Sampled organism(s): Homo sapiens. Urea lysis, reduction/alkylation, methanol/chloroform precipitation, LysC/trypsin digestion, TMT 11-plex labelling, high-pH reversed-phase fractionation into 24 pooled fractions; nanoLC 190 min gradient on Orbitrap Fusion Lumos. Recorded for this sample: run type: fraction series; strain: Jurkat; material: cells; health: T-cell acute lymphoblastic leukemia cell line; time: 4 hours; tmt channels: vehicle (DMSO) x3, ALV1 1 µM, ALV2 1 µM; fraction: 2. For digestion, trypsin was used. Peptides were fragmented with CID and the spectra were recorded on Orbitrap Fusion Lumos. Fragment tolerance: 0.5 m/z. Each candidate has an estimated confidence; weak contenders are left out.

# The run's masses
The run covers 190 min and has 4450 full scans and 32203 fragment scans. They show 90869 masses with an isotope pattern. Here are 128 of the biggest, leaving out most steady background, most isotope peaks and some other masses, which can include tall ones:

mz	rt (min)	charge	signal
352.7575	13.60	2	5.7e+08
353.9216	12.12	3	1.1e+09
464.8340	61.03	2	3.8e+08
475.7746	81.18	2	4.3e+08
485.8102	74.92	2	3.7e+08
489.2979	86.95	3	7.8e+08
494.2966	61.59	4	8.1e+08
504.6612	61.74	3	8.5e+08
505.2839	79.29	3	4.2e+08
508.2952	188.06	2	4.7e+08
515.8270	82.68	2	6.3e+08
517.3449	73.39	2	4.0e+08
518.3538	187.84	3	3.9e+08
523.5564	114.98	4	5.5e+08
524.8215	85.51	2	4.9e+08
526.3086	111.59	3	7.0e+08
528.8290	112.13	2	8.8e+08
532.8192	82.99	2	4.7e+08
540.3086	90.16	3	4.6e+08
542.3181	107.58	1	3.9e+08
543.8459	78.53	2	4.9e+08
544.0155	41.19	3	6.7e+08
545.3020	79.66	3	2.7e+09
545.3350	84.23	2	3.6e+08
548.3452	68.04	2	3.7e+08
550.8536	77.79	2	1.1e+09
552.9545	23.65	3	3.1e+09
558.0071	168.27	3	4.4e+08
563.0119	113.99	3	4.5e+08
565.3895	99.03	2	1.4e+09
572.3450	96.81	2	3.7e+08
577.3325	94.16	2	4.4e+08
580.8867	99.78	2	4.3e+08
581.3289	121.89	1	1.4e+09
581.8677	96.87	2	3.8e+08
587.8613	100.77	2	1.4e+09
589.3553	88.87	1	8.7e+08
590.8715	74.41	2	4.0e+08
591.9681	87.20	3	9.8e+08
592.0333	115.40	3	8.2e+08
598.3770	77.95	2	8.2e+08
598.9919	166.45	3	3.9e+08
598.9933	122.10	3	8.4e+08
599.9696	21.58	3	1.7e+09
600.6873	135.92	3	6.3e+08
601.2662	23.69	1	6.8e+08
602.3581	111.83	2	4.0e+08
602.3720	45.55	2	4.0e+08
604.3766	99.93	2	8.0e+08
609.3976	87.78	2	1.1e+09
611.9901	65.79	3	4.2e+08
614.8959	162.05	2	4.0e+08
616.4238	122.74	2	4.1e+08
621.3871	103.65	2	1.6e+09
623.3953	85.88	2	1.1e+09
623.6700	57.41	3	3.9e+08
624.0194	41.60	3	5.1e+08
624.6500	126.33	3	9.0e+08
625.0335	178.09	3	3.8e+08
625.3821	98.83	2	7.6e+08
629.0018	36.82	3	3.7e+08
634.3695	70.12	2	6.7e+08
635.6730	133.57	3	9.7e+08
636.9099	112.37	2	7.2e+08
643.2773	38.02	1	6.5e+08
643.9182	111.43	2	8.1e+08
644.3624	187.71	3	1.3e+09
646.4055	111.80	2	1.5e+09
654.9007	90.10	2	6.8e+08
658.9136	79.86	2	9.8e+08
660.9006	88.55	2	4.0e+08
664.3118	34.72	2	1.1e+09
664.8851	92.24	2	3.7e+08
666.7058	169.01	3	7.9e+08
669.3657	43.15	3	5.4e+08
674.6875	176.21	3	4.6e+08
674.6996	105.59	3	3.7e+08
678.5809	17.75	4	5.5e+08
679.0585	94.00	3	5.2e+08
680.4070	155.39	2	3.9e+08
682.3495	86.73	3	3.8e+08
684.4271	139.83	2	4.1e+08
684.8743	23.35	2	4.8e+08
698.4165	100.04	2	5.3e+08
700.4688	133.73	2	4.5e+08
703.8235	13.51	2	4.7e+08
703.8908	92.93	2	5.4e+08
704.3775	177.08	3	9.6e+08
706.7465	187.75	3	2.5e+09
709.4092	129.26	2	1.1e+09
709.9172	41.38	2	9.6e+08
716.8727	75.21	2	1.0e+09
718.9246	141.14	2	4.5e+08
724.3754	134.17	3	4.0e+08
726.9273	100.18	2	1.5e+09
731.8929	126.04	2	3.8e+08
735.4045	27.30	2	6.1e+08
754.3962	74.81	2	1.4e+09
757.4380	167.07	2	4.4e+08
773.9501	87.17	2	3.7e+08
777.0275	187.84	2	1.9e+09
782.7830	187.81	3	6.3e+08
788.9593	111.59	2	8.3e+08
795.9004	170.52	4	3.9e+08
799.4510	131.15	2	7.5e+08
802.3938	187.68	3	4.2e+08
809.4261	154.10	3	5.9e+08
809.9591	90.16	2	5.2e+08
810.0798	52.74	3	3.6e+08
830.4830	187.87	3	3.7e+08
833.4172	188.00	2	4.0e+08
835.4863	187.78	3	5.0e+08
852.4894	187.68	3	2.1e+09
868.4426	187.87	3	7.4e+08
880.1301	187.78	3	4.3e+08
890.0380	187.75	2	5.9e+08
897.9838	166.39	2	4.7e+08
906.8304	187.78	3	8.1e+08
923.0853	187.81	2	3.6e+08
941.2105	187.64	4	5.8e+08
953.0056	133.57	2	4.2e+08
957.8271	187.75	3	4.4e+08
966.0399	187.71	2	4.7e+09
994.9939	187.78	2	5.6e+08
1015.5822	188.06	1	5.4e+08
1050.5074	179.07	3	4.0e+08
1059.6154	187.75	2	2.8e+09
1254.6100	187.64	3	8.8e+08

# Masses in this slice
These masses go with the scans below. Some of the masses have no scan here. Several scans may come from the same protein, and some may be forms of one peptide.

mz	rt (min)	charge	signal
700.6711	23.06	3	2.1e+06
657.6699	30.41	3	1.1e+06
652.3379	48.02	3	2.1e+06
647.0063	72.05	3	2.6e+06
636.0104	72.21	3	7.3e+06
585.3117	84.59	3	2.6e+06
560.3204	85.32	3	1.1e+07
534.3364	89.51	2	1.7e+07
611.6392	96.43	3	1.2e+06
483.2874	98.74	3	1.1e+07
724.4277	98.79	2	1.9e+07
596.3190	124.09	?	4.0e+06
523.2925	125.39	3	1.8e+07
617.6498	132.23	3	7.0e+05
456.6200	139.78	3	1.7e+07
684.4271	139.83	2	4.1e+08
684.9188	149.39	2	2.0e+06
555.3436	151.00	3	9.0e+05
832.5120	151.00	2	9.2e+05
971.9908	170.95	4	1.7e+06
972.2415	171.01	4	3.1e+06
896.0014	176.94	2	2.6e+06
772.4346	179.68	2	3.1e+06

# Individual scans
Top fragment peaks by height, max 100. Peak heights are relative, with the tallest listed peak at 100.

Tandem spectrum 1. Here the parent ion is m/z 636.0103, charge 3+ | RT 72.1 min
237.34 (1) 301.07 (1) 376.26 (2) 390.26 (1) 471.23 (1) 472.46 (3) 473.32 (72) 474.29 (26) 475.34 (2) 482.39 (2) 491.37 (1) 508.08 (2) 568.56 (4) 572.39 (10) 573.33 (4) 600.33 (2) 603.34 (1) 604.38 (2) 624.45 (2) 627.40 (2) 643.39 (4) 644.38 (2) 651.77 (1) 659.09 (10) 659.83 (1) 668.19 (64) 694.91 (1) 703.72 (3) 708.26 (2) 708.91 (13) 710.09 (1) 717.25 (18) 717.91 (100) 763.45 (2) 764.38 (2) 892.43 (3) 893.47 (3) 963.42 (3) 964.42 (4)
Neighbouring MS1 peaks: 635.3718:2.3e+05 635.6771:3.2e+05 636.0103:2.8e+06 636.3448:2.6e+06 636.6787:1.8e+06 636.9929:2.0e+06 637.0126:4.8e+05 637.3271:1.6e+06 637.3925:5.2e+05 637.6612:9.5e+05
Suggested sequence: no reliable match

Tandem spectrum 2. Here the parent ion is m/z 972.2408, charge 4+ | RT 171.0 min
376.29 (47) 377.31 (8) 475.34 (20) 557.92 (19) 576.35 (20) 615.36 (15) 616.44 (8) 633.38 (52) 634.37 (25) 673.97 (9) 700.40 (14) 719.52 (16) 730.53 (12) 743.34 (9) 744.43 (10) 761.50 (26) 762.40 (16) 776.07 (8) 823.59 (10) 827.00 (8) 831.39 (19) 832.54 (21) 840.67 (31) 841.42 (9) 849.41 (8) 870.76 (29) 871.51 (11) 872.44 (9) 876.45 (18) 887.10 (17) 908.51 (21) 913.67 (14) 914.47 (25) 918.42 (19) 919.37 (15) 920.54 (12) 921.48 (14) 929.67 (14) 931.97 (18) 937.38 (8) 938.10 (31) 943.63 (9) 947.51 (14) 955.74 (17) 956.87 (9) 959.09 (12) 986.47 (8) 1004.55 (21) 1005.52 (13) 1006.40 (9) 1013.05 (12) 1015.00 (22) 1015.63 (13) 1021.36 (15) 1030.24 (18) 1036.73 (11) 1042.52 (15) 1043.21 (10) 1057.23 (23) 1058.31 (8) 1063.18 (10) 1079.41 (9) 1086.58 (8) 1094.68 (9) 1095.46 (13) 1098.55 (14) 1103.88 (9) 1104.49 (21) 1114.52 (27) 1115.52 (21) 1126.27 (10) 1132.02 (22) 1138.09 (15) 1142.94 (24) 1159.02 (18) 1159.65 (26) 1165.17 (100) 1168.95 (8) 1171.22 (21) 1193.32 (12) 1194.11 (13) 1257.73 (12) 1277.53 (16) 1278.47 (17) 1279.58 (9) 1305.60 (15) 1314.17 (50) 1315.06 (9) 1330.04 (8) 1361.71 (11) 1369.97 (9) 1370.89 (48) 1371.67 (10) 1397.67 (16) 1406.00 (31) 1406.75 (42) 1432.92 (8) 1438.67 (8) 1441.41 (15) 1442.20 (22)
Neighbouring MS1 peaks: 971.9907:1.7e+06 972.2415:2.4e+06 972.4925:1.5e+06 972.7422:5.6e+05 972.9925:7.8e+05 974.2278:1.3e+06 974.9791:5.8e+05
Suggested sequence: (tmt)-QTQDESPVYC(cam)LEFN(deam)SQQTQLLAAGDAQGTVK(tmt) [0.45]; else (tmt)-QTQDESPVYC(cam)LEFNSQQTQLLAAGDAQGTVK(tmt) at M+1 [0.10]; else (tmt)-Q(deam)TQDESPVYC(cam)LEFNSQQTQLLAAGDAQGTVK(tmt) [0.10]; else (tmt)-QTQ(deam)DESPVYC(cam)LEFNSQQTQLLAAGDAQGTVK(tmt) [0.10]
Protein: Cytoplasmic dynein 2 intermediate chain 2 (DYNC2I2, Q96EX3), if the peptide is right
Ion assignments (first sequence): y(4) (633.38); b(20)++ (1314.17); b(21)++ (1370.89); y(1) (376.29); b(22)++ (1406.00); b(12)++ (840.67); b(8) (1114.52); y(5) (761.50); y(4) isotope (634.37); b(17)++ (1142.94); b(15)++ (1015.00); y(8) (1004.55); b(8) isotope (1115.52); y(6) (832.54); y(3) (576.35); y(2) (475.34); b(5) (831.39); b(6) (918.42); y(5) isotope (762.40); b(9) (1277.53); y(4)-H2O (615.36); y(7) (947.51); y(16)++ (929.67); y(8) isotope (1005.52); b(19)++ (1257.73); y(5)-NH3 (744.43); a(8) (1086.58); y(1) isotope (377.31); y(20)++ (1168.95); b(23)-H2O++ (1432.92)

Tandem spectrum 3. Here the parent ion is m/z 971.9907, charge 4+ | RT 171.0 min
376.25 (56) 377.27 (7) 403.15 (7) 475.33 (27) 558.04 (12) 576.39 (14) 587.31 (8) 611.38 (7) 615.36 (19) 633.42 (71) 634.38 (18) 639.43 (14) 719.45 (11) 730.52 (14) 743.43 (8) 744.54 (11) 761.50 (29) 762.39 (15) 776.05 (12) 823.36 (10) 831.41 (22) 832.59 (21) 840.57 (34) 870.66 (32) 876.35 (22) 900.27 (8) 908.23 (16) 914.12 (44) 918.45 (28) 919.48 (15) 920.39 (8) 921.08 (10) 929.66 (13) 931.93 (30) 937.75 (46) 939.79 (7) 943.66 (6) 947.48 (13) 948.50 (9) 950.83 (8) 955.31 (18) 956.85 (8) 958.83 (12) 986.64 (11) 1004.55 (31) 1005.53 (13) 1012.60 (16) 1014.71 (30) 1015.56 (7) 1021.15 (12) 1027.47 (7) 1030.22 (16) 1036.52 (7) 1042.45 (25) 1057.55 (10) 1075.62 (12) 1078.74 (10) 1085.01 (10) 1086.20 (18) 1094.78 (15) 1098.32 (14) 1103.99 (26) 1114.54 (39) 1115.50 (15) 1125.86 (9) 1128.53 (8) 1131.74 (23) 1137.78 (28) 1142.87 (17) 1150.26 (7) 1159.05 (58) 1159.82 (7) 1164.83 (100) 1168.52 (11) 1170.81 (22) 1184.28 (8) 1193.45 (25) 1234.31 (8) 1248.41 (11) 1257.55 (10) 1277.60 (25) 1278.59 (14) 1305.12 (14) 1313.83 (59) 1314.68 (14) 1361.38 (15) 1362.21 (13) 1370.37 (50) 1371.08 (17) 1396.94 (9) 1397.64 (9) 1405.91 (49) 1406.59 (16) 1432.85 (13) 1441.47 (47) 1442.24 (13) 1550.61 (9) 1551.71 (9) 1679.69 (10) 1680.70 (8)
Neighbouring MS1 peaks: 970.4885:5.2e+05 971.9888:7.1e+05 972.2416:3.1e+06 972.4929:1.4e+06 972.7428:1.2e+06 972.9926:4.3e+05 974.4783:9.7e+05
Suggested sequence: (tmt)-QTQDESPVYC(cam)LEFNSQQTQLLAAGDAQGTVK(tmt) [0.99]
Protein: Cytoplasmic dynein 2 intermediate chain 2 (DYNC2I2, Q96EX3)
Ion assignments: y(4) (633.42); b(20)++ (1313.83); y(20)-H2O++ (1159.05); y(1) (376.25); b(21)++ (1370.37); b(22)++ (1405.91); b(23)++ (1441.47); b(8) (1114.54); b(12)++ (840.57); y(8) (1004.55); b(15)++ (1014.71); y(5) (761.50); b(6) (918.45); y(2) (475.33); b(9) (1277.60); b(5) (831.41); y(4)-H2O (615.36); y(4) isotope (634.38); y(18)++ (1030.22); b(21)-H2O++ (1361.38); y(5) isotope (762.39); b(8) isotope (1115.50); b(6) isotope (919.48); y(3) (576.39); b(9) isotope (1278.59); y(16)++ (929.66); y(8) isotope (1005.53); y(7) (947.48); y(9) (1075.62); b(19)++ (1257.55); b(12) (1679.69); b(16)++ (1078.74); y(9)-H2O (1057.55); y(7) isotope (948.50); b(12) isotope (1680.70); y(5)-H2O (743.43); b(6)-H2O (900.27); y(10)-H2O (1128.53); b(3) (587.31); y(1) isotope (377.27)

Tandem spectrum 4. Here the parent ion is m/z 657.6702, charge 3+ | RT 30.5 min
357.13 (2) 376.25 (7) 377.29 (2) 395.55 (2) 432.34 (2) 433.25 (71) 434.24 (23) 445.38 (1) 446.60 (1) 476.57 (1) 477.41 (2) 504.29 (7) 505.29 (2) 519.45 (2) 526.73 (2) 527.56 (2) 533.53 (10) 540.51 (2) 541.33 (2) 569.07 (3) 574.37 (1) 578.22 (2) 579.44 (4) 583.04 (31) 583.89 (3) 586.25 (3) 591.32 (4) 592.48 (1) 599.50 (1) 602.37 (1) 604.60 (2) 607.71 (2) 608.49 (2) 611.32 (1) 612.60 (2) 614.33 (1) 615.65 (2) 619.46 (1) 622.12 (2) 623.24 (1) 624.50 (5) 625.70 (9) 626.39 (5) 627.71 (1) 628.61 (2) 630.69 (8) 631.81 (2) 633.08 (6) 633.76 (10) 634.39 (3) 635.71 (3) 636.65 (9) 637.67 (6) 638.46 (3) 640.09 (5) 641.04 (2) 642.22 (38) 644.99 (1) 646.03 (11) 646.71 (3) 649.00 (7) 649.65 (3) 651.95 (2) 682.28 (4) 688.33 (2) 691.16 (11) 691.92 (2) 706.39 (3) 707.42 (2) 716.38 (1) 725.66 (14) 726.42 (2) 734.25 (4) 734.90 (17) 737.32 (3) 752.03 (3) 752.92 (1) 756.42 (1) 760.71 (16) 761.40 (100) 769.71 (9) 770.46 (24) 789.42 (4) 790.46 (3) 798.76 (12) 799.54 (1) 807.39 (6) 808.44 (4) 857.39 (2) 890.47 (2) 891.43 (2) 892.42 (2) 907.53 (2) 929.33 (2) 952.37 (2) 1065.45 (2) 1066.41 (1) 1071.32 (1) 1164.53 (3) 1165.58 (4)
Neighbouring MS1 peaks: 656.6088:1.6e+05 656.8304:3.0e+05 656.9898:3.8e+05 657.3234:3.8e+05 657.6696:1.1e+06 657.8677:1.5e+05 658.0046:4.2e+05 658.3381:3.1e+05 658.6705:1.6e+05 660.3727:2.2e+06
Suggested sequence: (tmt)-QM(ox)ENGM(ox)LVTDSAGK(tmt) [0.99]
Protein: Multidrug resistance-associated protein 1 (ABCC1, P33527)
Ion assignments: y(2) (433.25); b(8)++ (583.04); y(2) isotope (434.24); b(12)-H2O++ (760.71); b(10)++ (691.16); b(9)++ (633.76); b(7)++ (533.53); b(12)++ (769.71); y(3) (504.29); y(1) (376.25); y(4) (591.32); b(3) (634.39); y(5) (706.39); b(8) (1164.53); b(6) (952.37); y(5)-H2O (688.33); y(1) isotope (377.29); y(4) isotope (592.48)

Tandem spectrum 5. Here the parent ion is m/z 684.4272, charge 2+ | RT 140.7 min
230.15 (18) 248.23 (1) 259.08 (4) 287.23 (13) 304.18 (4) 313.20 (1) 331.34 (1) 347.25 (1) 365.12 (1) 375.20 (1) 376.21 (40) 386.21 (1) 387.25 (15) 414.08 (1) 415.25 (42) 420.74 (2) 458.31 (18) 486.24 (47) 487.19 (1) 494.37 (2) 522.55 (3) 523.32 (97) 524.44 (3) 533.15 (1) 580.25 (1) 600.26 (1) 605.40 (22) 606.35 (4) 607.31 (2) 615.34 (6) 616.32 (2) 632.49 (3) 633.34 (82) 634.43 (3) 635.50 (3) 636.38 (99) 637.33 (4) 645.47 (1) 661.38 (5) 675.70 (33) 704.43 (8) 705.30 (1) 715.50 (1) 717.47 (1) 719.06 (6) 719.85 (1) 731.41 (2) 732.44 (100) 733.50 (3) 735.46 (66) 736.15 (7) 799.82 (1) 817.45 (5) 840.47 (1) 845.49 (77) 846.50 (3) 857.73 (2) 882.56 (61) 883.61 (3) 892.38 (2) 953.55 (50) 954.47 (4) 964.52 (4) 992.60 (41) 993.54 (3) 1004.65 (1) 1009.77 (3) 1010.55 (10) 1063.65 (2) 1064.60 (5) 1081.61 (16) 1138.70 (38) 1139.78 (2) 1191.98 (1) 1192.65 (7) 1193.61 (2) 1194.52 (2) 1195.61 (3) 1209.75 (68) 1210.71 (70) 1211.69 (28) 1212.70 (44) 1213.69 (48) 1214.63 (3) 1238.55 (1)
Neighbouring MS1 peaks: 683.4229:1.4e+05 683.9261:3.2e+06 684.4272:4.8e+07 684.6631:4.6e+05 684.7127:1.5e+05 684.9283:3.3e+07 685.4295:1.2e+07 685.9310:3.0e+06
Suggested sequence: (tmt)-GQAFVIFK(tmt) [0.99]
Protein: U1 small nuclear ribonucleoprotein A (SNRPA, P09012) (or a close relative)
Ion assignments: b(5) (732.44); y(3) (636.38); y(2) (523.32); b(4) (633.34); b(6) (845.49); y(4) (735.46); y(5) (882.56); y(6) (953.55); b(3) (486.24); b(2) (415.25); b(7) (992.60); y(1) (376.21); p-H2O++ (675.70); a(4) (605.40); a(3) (458.31); y(7) (1081.61); a(2) (387.25); b(1) (287.23); a(5) (704.43); b(4)-H2O (615.34); a(6) (817.45); y(7)-NH3 (1064.60); a(7) (964.52); y(6) isotope (954.47); y(3) isotope (637.33); b(5) isotope (733.50); b(6) isotope (846.50); b(4) isotope (634.43); y(2) isotope (524.44); y(5) isotope (883.61); b(7) isotope (993.54); y(7)-H2O (1063.65); b(3) isotope (487.19)

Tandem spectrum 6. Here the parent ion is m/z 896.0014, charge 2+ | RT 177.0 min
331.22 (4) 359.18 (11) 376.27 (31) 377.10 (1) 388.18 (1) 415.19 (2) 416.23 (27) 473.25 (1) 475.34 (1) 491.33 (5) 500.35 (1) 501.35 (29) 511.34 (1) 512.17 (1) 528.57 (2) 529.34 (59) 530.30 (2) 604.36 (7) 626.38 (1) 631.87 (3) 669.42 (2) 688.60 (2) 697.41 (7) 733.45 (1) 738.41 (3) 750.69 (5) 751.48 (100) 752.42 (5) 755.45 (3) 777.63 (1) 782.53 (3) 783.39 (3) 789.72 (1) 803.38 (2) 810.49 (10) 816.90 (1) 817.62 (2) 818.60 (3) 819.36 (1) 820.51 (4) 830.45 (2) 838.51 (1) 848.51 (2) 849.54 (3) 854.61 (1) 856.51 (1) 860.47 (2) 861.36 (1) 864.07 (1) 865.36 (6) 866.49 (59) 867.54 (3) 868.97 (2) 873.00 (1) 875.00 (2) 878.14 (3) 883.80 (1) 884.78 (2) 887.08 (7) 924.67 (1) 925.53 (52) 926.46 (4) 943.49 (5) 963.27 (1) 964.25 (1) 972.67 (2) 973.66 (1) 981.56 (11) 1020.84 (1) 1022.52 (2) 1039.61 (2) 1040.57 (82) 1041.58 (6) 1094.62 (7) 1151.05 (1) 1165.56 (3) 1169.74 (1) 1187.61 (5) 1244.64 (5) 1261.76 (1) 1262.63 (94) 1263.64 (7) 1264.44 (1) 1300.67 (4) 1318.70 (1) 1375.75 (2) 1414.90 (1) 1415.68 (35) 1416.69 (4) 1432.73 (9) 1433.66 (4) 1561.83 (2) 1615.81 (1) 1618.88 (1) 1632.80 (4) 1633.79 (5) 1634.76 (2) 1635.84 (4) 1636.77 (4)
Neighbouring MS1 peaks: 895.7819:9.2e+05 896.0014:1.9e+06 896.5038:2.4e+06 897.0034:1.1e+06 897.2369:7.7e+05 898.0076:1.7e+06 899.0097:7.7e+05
Suggested sequence: (tmt)-EGIPALDN(deam)FLDK(tmt) [0.99]
Protein: Elongation factor 2 (EEF2, P13639)
Ion assignments: y(4) (751.48); y(9) (1262.63); b(8) (1040.57); b(3) (529.34); y(5) (866.49); b(7) (925.53); b(11) (1415.68); y(1) (376.27); a(3) (501.35); b(2) (416.23); y(6) (981.56); b(1) (359.18); b(6) (810.49); y(11) (1432.73); y(3) (604.36); y(7) (1094.62); b(5) (697.41); y(9) isotope (1263.64); p-H2O++ (887.08); b(8) isotope (1041.58); y(9)-H2O (1244.64); y(2) (491.33); b(9) (1187.61); y(4) isotope (752.42); b(10) (1300.67); b(7) isotope (926.46); y(11) isotope (1433.66); b(11) isotope (1416.69); a(1) (331.22); y(5) isotope (867.54); y(8) (1165.56); y(9)++ (631.87); y(5)-NH3 (849.54); a(6) (782.53); y(5)-H2O (848.51); y(10) (1375.75); a(5) (669.42); b(3) isotope (530.30); y(1) isotope (377.10)

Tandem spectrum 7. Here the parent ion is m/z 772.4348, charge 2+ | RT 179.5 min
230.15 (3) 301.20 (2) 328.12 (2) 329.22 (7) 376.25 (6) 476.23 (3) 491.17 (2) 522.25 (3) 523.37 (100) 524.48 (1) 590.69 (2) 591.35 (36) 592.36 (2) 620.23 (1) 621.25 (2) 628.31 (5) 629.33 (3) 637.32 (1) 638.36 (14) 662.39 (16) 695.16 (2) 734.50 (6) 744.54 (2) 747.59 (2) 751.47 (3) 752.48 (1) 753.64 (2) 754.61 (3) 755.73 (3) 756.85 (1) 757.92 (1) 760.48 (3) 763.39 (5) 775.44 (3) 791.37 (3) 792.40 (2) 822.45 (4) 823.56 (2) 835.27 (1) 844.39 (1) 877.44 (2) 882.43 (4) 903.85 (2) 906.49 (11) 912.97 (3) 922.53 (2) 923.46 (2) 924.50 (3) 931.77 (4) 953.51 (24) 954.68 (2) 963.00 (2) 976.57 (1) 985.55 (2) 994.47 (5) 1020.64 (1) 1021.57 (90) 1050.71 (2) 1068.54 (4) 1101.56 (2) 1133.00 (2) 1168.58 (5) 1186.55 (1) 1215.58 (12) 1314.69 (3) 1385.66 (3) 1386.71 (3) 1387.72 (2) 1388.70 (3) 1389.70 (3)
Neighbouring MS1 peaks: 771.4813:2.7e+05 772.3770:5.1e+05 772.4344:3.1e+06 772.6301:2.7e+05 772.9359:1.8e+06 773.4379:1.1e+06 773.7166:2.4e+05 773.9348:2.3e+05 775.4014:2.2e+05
Suggested sequence: (tmt)-VFDAIMN(deam)FK(tmt) [0.99]
Protein: Elongation factor 2 (EEF2, P13639)
Ion assignments: y(2) (523.37); b(7) (1021.57); b(3) (591.35); y(6) (953.51); b(4) (662.39); y(3) (638.36); y(8) (1215.58); b(6) (906.49); b(1) (329.22); y(1) (376.25); p-H2O++ (763.39); b(8) (1168.58); y(7) (1068.54); y(5) (882.43); y(4)-H2O (751.47); b(5) (775.44); b(2) (476.23); b(3) isotope (592.36); a(1) (301.20); y(6) isotope (954.68); y(2) isotope (524.48); y(4)-H2O isotope (752.48)

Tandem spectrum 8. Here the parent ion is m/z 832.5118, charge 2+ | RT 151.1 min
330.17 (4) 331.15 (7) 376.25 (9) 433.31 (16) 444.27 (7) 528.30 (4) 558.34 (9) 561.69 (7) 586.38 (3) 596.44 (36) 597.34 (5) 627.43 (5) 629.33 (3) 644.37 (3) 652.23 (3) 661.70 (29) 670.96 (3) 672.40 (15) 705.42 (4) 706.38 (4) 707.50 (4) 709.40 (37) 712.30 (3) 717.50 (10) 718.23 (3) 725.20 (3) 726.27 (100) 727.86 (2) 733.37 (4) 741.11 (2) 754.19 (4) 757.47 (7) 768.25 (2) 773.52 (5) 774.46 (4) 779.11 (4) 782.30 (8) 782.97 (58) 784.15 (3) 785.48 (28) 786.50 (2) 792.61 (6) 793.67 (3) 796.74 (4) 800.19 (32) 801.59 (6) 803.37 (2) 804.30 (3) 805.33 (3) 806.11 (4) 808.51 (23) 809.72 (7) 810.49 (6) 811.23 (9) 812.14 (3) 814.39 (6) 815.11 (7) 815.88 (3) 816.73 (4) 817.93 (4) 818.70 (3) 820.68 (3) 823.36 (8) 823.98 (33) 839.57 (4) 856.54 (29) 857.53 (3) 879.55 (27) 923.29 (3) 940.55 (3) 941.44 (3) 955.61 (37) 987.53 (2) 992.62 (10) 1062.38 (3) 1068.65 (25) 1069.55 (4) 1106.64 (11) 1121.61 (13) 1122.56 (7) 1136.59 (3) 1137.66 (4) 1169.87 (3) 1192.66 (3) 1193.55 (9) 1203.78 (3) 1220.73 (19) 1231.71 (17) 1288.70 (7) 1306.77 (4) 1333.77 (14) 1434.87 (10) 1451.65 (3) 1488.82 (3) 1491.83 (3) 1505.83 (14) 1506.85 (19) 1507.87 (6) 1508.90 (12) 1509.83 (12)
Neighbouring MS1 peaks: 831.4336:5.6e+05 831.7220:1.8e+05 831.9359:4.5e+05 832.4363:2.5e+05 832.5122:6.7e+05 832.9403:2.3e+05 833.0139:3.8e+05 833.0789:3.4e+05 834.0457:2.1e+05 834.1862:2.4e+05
Suggested sequence: (tmt)-TLNNLAVLYGK(tmt) [0.99]
Protein: Kinesin light chain 2 (KLC2, Q9H0B6) (or a close relative)
Ion assignments: b(7) (955.61); y(4) (709.40); y(3) (596.44); p-H2O++ (823.98); b(6) (856.54); b(5) (785.48); y(6) (879.55); b(8) (1068.65); y(5) (808.51); y(9) (1220.73); b(9) (1231.71); y(2) (433.31); b(4) (672.40); y(10) (1333.77); y(8) (1106.64); y(7) (992.62); b(3) (558.34); y(1) (376.25); b(10) (1288.70); b(2) (444.27); b(1) (331.15); a(5) (757.47); y(3) isotope (597.34); b(8) isotope (1069.55); b(6)-NH3 (839.57); a(4) (644.37); b(6) isotope (857.53); b(5) isotope (786.50)

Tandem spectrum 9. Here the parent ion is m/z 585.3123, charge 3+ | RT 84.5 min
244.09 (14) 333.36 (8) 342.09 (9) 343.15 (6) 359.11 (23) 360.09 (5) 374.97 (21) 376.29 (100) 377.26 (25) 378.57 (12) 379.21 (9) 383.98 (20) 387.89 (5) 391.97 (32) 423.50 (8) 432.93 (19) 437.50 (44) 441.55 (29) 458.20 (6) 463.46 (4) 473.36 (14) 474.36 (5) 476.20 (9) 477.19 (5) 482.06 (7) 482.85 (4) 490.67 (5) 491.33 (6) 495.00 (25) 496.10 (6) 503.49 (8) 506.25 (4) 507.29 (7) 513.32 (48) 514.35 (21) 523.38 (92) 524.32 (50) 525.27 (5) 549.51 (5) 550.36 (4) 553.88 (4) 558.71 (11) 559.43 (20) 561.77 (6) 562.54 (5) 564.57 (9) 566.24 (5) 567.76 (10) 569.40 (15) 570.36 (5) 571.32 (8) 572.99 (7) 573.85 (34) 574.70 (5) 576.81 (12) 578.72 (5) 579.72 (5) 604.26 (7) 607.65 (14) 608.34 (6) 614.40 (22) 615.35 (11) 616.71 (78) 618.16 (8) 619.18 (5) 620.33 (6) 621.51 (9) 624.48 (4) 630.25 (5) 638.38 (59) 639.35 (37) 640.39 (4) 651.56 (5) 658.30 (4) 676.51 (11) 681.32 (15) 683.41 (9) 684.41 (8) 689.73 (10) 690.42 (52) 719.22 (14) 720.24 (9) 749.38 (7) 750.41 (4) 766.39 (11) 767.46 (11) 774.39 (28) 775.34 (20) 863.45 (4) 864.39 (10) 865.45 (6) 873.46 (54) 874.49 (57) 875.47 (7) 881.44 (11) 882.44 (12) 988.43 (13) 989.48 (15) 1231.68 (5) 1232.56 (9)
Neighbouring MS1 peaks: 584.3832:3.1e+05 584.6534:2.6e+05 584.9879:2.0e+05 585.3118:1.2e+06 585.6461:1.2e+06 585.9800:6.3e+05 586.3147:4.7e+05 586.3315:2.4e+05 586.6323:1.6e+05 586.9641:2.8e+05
Suggested sequence: (tmt)-PSVTC(cam)VDQDFK(tmt) [0.99]
Protein: TM2 domain-containing protein 3 (TM2D3, Q9BRN9)
Ion assignments: y(1) (376.29); y(2) (523.38); b(9)++ (616.71); y(3) (638.38); b(6) (873.46); b(3) (513.32); b(6)++ (437.50); y(5)++ (441.55); b(5) (774.39); b(7)++ (495.00); y(1) isotope (377.26); b(4) (614.40); b(3) isotope (514.35); b(7) (988.43); y(5) (881.44); b(8)++ (558.71); y(4) (766.39); b(4) isotope (615.35); b(10)++ (689.73); y(5)-NH3 (864.39); y(8)++ (621.51); y(4)-NH3 (749.38); y(5)-NH3 isotope (865.45); y(3)-H2O (620.33); b(5)++ (387.89); b(9) (1231.68); y(5)-H2O (863.45); y(4)-NH3 isotope (750.41)

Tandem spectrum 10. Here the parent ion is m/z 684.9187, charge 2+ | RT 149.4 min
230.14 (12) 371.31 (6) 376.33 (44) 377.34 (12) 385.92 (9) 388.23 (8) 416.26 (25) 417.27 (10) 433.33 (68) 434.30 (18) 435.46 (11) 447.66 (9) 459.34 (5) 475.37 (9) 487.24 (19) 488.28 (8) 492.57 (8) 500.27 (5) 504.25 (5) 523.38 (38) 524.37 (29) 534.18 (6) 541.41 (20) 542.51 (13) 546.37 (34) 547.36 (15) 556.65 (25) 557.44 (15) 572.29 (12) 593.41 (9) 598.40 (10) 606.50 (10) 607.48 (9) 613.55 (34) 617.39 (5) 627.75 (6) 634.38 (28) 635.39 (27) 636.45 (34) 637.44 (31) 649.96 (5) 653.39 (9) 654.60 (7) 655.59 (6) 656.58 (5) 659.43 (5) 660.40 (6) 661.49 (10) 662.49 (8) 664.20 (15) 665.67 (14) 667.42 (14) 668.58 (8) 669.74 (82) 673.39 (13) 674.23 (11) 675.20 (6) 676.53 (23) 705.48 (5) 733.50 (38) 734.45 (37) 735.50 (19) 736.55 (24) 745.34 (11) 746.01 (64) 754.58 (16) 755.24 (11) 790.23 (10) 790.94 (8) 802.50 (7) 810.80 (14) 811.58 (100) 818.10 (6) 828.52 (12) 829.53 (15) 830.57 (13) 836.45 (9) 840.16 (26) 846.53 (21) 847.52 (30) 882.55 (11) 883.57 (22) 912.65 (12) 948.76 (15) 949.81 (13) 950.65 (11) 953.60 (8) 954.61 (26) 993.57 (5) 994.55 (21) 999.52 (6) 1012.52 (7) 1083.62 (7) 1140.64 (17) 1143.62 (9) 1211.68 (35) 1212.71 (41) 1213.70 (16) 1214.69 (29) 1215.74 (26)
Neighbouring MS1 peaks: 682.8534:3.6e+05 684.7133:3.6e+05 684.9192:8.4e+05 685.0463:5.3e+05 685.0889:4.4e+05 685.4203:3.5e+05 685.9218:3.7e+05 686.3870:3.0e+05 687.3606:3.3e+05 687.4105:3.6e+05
Relative to scan 5, the neutral mass is about 0.98 Da heavier. Recurring here: that scan's y(1), y(2), y(3), y(4), y(5) and y(6).
Suggested sequence: (tmt)-GQ(deam)AFVIFK(tmt) [0.95]
Protein: U1 small nuclear ribonucleoprotein A (SNRPA, P09012) (or a close relative)
Ion assignments: y(1) (376.33); y(2) (523.38); b(5) (733.50); y(3) (636.45); b(4) (634.38); b(2) (416.26); b(6) (846.53); y(4) (735.50); b(3) (487.24); b(6)-NH3 (829.53); b(6)-H2O (828.52); y(1) isotope (377.34); y(5) (882.55); b(2) isotope (417.27); b(3) isotope (488.28); y(6) (953.60); a(2) (388.23); a(5) (705.48); b(4)-NH3 (617.39); b(7) (993.57); a(3) (459.34)

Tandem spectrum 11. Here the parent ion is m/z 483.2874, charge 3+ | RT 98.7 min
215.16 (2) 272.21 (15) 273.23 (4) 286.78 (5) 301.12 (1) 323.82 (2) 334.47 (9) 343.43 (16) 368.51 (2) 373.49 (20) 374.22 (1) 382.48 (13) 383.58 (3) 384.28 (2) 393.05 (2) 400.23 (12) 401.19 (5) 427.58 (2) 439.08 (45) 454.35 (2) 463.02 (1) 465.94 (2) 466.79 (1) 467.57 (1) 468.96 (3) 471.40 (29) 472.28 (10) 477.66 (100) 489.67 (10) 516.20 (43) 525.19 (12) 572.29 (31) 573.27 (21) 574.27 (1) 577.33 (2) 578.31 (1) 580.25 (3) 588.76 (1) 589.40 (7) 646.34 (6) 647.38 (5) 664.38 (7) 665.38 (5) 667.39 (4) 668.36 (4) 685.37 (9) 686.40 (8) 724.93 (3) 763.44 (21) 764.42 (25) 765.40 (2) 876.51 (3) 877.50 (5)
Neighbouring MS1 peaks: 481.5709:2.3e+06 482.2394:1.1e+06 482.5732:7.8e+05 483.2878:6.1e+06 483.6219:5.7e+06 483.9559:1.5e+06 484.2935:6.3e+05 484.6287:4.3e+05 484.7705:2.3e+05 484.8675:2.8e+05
Suggested sequence: (tmt)-LYASVLTAQPR [0.99]
Protein: Elongation factor 2 (EEF2, P13639)
Ion assignments: p-H2O+++ (477.66); b(6)++ (439.08); y(5) (572.29); y(4) (471.40); b(5) (763.44); b(5)-H2O++ (373.49); y(6)++ (343.43); y(2) (272.21); b(5)++ (382.48); y(3) (400.23); b(8)++ (525.19); y(4) isotope (472.28); b(7)++ (489.67); y(6) (685.37); b(4) (664.38); b(4)-H2O (646.34); y(5)++ (286.78); y(6)-NH3 (668.36); y(6)-H2O (667.39); b(6) (876.51); b(3) (577.33)

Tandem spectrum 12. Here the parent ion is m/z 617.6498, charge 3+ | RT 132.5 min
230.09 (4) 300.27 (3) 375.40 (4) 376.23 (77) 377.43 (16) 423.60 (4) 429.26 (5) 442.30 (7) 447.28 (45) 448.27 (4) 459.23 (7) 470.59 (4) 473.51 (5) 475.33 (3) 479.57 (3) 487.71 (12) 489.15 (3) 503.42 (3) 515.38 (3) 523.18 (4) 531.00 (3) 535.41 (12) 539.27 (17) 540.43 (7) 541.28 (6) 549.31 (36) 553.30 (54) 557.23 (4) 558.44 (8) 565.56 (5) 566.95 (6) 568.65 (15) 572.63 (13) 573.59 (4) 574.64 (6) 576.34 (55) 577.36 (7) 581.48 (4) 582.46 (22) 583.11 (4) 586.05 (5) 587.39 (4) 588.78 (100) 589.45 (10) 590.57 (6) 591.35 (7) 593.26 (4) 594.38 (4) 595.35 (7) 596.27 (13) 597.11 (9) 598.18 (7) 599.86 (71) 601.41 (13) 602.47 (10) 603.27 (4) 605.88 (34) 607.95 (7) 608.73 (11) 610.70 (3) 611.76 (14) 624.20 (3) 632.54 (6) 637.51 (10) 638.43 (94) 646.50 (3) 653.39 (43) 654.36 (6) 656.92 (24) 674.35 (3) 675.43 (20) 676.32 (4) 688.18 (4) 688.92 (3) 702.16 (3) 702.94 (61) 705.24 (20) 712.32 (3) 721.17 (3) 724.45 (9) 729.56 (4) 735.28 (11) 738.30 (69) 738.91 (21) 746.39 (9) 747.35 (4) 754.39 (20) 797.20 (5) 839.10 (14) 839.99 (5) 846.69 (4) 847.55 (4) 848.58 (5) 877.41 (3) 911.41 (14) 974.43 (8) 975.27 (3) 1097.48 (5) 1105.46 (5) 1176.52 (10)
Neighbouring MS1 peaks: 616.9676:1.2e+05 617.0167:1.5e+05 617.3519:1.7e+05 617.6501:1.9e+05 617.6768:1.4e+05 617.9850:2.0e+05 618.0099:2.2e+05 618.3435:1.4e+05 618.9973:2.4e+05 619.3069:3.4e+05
Suggested sequence: (tmt)-MLYC(cam)NWTGGYK(tmt) [0.90]
Protein: TM2 domain-containing protein 3 (TM2D3, Q9BRN9)
Ion assignments: y(1) (376.23); b(7)++ (599.86); b(10)++ (738.30); b(5)-H2O++ (447.28); y(4) (653.39); b(6)++ (549.31); b(9)++ (656.92); y(5) (754.39); y(2) (539.27); p-H2O+++ (611.76); b(5) (911.41); y(3) (596.27); y(8)++ (607.95); y(2) isotope (540.43); y(4) isotope (654.36); b(6) (1097.48)

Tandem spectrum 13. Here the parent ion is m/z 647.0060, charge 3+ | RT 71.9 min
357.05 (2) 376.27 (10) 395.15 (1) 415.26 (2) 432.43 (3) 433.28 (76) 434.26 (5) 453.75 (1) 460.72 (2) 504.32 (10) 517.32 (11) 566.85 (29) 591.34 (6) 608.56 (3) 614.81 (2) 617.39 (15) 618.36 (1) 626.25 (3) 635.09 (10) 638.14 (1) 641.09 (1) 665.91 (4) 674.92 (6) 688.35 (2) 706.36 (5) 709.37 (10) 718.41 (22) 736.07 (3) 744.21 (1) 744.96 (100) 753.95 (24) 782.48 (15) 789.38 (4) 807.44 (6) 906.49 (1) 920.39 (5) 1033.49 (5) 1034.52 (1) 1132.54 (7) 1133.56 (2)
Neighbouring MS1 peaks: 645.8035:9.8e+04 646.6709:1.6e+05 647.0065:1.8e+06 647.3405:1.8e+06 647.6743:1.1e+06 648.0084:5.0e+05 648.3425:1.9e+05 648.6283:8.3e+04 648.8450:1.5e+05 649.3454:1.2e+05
Against scan 4, this peptide measures about 31.99 Da lighter. Shared peaks include scan 4's y(1), y(2), y(3), y(4) and y(5). Shifted by that mass, divided by the ion's charge: scan 4's b(6) to 920.39, b(7)++ to 517.32, b(8) to 1132.54, b(9)++ to 617.39, b(10)++ to 674.92.
Suggested sequence: (tmt)-QMENGMLVTDSAGK(tmt) [0.99]
Protein: Multidrug resistance-associated protein 1 (ABCC1, P33527)
Ion assignments: b(12)-H2O++ (744.96); y(2) (433.28); b(8)++ or y(9)-H2O++ (566.85); b(12)++ (753.95); b(11)++ (718.41); b(9)++ (617.39); b(13)++ or y(13)-H2O++ (782.48); b(7)++ (517.32); y(1) (376.27); b(11)-H2O++ (709.37); y(3) (504.32); b(8) (1132.54); y(4) (591.34); y(6) (807.44); b(10)++ (674.92); b(7) (1033.49); y(2) isotope (434.26); y(5) (706.36); b(6) (920.39); b(10)-H2O++ (665.91); b(8) isotope (1133.56); b(7) isotope (1034.52); y(7) (906.49)

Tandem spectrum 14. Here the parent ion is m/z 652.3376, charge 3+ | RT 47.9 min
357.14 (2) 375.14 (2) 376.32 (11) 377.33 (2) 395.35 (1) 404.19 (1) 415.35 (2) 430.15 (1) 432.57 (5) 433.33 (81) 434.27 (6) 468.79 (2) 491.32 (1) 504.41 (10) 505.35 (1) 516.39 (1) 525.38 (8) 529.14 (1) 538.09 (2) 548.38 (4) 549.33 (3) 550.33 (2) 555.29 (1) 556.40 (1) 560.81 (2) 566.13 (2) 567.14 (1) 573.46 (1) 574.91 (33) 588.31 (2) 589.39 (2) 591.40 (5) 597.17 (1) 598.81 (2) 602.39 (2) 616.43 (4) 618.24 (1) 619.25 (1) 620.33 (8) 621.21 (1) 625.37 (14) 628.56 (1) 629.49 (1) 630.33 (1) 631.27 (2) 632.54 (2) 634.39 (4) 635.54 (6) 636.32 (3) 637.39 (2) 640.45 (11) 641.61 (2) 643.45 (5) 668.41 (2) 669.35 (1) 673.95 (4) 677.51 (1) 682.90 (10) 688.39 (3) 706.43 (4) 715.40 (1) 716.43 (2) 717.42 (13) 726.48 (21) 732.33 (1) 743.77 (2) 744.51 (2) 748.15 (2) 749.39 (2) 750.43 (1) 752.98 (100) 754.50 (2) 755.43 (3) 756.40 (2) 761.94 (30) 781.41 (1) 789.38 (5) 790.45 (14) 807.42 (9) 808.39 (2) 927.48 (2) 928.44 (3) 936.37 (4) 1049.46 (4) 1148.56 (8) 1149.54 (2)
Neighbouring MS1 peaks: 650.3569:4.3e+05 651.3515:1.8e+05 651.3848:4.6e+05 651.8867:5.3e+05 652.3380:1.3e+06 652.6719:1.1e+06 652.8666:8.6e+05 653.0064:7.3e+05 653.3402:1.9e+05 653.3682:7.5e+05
Compared with scan 4, this peptide measures about 16.00 Da lighter. Shared peaks include that scan's y(1), y(2), y(3), y(4) and y(5). Moved by the same mass, divided by the ion's charge: scan 4's b(6) to 936.37, b(7)++ to 525.38, b(8) to 1148.56, b(8)++ to 574.91, b(9)++ to 625.37.
Suggested sequence: (tmt)-QMENGM(ox)LVTDSAGK(tmt) [0.90]; else (tmt)-QM(ox)ENGMLVTDSAGK(tmt) [0.10]
Protein: Multidrug resistance-associated protein 1 (ABCC1, P33527)
Ion assignments (first sequence): b(12)-H2O++ (752.98); y(2) (433.33); b(8)++ (574.91); b(12)++ (761.94); b(11)++ (726.48); b(9)++ (625.37); b(11)-H2O++ (717.42); y(1) (376.32); b(10)++ (682.90); y(3) (504.41); y(6) (807.42); b(7)++ (525.38); b(8) (1148.56); y(2) isotope (434.27); b(5) (789.38); y(4) (591.40); b(7) (1049.46); y(5) (706.43); b(6) (936.37); b(9)-H2O++ (616.43); y(5)-H2O (688.39); y(1) isotope (377.33); b(8) isotope (1149.54); y(6) isotope (808.39); y(3) isotope (505.35)

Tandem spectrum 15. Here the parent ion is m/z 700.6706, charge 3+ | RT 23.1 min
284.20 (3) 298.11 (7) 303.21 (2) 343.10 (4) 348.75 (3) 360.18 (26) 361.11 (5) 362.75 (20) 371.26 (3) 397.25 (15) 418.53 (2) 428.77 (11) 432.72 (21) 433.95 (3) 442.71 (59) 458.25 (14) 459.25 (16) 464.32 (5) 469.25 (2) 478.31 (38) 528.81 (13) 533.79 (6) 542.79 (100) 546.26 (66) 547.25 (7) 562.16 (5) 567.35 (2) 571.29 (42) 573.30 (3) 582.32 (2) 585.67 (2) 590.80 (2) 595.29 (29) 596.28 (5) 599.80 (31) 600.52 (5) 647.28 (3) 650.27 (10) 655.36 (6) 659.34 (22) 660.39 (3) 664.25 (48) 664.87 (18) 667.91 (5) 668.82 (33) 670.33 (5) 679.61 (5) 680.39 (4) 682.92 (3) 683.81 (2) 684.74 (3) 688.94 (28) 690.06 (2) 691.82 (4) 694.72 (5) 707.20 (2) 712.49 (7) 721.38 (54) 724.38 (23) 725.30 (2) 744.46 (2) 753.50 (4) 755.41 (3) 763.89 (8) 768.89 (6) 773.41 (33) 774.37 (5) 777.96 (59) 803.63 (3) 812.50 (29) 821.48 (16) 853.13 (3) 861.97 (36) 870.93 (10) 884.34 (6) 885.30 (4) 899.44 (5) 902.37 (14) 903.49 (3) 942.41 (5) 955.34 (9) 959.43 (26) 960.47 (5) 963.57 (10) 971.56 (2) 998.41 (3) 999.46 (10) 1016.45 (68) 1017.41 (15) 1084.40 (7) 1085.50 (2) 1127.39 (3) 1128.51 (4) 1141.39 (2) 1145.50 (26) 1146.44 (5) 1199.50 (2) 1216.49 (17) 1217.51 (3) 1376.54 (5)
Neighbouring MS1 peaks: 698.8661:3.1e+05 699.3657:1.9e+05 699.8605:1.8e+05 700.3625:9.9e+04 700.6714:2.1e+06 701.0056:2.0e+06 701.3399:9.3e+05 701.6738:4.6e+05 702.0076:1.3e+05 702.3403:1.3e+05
Suggested sequence: (tmt)-LDHEC(cam)AEGGENLSVGQR [0.99]
Protein: Multidrug resistance-associated protein 1 (ABCC1, P33527)
Ion assignments: b(7)++ (542.79); y(10) (1016.45); y(5) (546.26); b(12)++ (777.96); b(5)++ (442.71); b(11)++ (721.38); b(10)++ (664.25); b(8)++ (571.29); b(6)++ (478.31); b(14)-H2O++ (861.97); y(7) (773.41); b(9)++ (599.80); b(3) (595.29); b(13)-H2O++ (812.50); y(13)++ (688.94); y(3) (360.18); y(9) (959.43); y(11) (1145.50); b(4) (724.38); y(6) (659.34); b(4)++ (362.75); y(12) (1216.49); y(4) (459.25); b(13)++ (821.48); y(10) isotope (1017.41); b(2) (458.25); y(8) (902.37); b(16)++ (963.57); y(10)-NH3 (999.46); b(14)++ (870.93); b(6) (955.34); b(7) (1084.40); y(5) isotope (547.25); b(3)++ (298.11); b(5) (884.34); y(11) isotope (1146.44); y(7) isotope (774.37); b(3) isotope (596.28); y(9) isotope (960.47); y(13) (1376.54); y(3) isotope (361.11); b(15)++ (899.44); b(5) isotope (885.30); y(11)-NH3 (1128.51); y(11)++ (573.30); y(7)-H2O (755.41); y(6) isotope (660.39); y(8) isotope (903.49); y(10)-H2O (998.41); y(12) isotope (1217.51); b(7) isotope (1085.50); a(3) (567.35); y(2) (303.21); b(4) isotope (725.30); b(8) (1141.39)

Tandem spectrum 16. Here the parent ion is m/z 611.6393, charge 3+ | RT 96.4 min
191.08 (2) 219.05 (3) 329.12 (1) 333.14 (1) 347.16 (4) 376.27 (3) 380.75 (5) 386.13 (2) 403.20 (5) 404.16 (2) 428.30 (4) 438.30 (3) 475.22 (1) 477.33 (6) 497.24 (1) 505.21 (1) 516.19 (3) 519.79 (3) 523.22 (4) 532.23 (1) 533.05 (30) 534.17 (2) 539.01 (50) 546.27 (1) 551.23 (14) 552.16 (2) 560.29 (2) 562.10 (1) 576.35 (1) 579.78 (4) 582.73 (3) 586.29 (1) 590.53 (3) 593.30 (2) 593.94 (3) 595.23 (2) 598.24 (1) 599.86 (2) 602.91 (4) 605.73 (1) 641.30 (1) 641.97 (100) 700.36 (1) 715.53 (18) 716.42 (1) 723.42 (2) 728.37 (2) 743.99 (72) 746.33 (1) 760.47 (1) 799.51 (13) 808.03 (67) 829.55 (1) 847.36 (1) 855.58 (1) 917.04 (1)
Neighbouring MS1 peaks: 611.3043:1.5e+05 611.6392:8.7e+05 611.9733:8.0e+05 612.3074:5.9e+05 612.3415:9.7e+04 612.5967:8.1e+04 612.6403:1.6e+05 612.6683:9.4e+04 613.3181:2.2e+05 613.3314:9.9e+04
Suggested sequence: SMQGFPFYDK(tmt)PMR [0.99]
Protein: U1 small nuclear ribonucleoprotein A (SNRPA, P09012)
Ion assignments: y(8)++ (641.97); y(10)++ (743.99); y(11)++ (808.03); y(11)+++ (539.01); y(11)-H2O+++ or b(5)-H2O (533.05); y(9)++ (715.53); b(5) (551.23); y(4)++ (380.75); y(3) (403.20); a(5) (523.22); b(3) (347.16); y(12)+++ (582.73); b(2) (219.05); y(5)++ (438.30); y(6)++ (519.79); a(2) (191.08); b(5) isotope (552.16)

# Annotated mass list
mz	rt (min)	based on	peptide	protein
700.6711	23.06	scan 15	(tmt)-LDHEC(cam)AEGGENLSVGQR	ABCC1
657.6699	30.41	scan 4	(tmt)-QM(ox)ENGM(ox)LVTDSAGK(tmt)	ABCC1
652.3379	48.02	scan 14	(tmt)-QMENGM(ox)LVTDSAGK(tmt) (site uncertain)	ABCC1
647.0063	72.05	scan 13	(tmt)-QMENGMLVTDSAGK(tmt)	ABCC1
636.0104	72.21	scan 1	unassigned	-
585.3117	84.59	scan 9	(tmt)-PSVTC(cam)VDQDFK(tmt)	TM2D3
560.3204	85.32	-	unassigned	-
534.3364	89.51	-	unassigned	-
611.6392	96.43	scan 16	SMQGFPFYDK(tmt)PMR	SNRPA
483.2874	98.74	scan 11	(tmt)-LYASVLTAQPR	EEF2
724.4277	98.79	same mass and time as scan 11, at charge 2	(tmt)-LYASVLTAQPR	EEF2
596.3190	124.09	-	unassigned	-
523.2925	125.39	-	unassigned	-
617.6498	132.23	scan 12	(tmt)-MLYC(cam)NWTGGYK(tmt)	TM2D3
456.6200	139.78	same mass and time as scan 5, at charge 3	(tmt)-GQAFVIFK(tmt)	SNRPA (or a close relative)
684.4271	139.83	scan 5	(tmt)-GQAFVIFK(tmt)	SNRPA (or a close relative)
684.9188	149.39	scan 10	(tmt)-GQ(deam)AFVIFK(tmt)	SNRPA (or a close relative)
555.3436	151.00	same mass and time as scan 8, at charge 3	(tmt)-TLNNLAVLYGK(tmt)	KLC2 (or a close relative)
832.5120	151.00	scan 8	(tmt)-TLNNLAVLYGK(tmt)	KLC2 (or a close relative)
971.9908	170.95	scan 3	(tmt)-QTQDESPVYC(cam)LEFNSQQTQLLAAGDAQGTVK(tmt)	DYNC2I2
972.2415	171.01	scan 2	(tmt)-QTQDESPVYC(cam)LEFN(deam)SQQTQLLAAGDAQGTVK(tmt) (only a guess)	DYNC2I2, if the peptide is right
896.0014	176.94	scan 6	(tmt)-EGIPALDN(deam)FLDK(tmt)	EEF2
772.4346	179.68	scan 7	(tmt)-VFDAIMN(deam)FK(tmt)	EEF2

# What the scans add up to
- Scans 4, 13, 14 and 15: 2 peptides of Multidrug resistance-associated protein 1 (ABCC1, P33527). These scans cover residues 895-908 and 1419-1435 of its 1531 residues.
- Scans 5, 10 and 16: 2 peptides of U1 small nuclear ribonucleoprotein A (SNRPA, P09012). These scans cover residues 53-60 and 71-83 of its 282 residues. 1 of the peptides could also come from a close relative.
- Scans 6, 7 and 11: 3 peptides of Elongation factor 2 (EEF2, P13639). These scans cover residues 300-308, 729-739 and 846-857 of its 858 residues.
- Scans 9 and 12: 2 peptides of TM2 domain-containing protein 3 (TM2D3, Q9BRN9). These scans cover residues 104-114 and 175-185 of its 247 residues.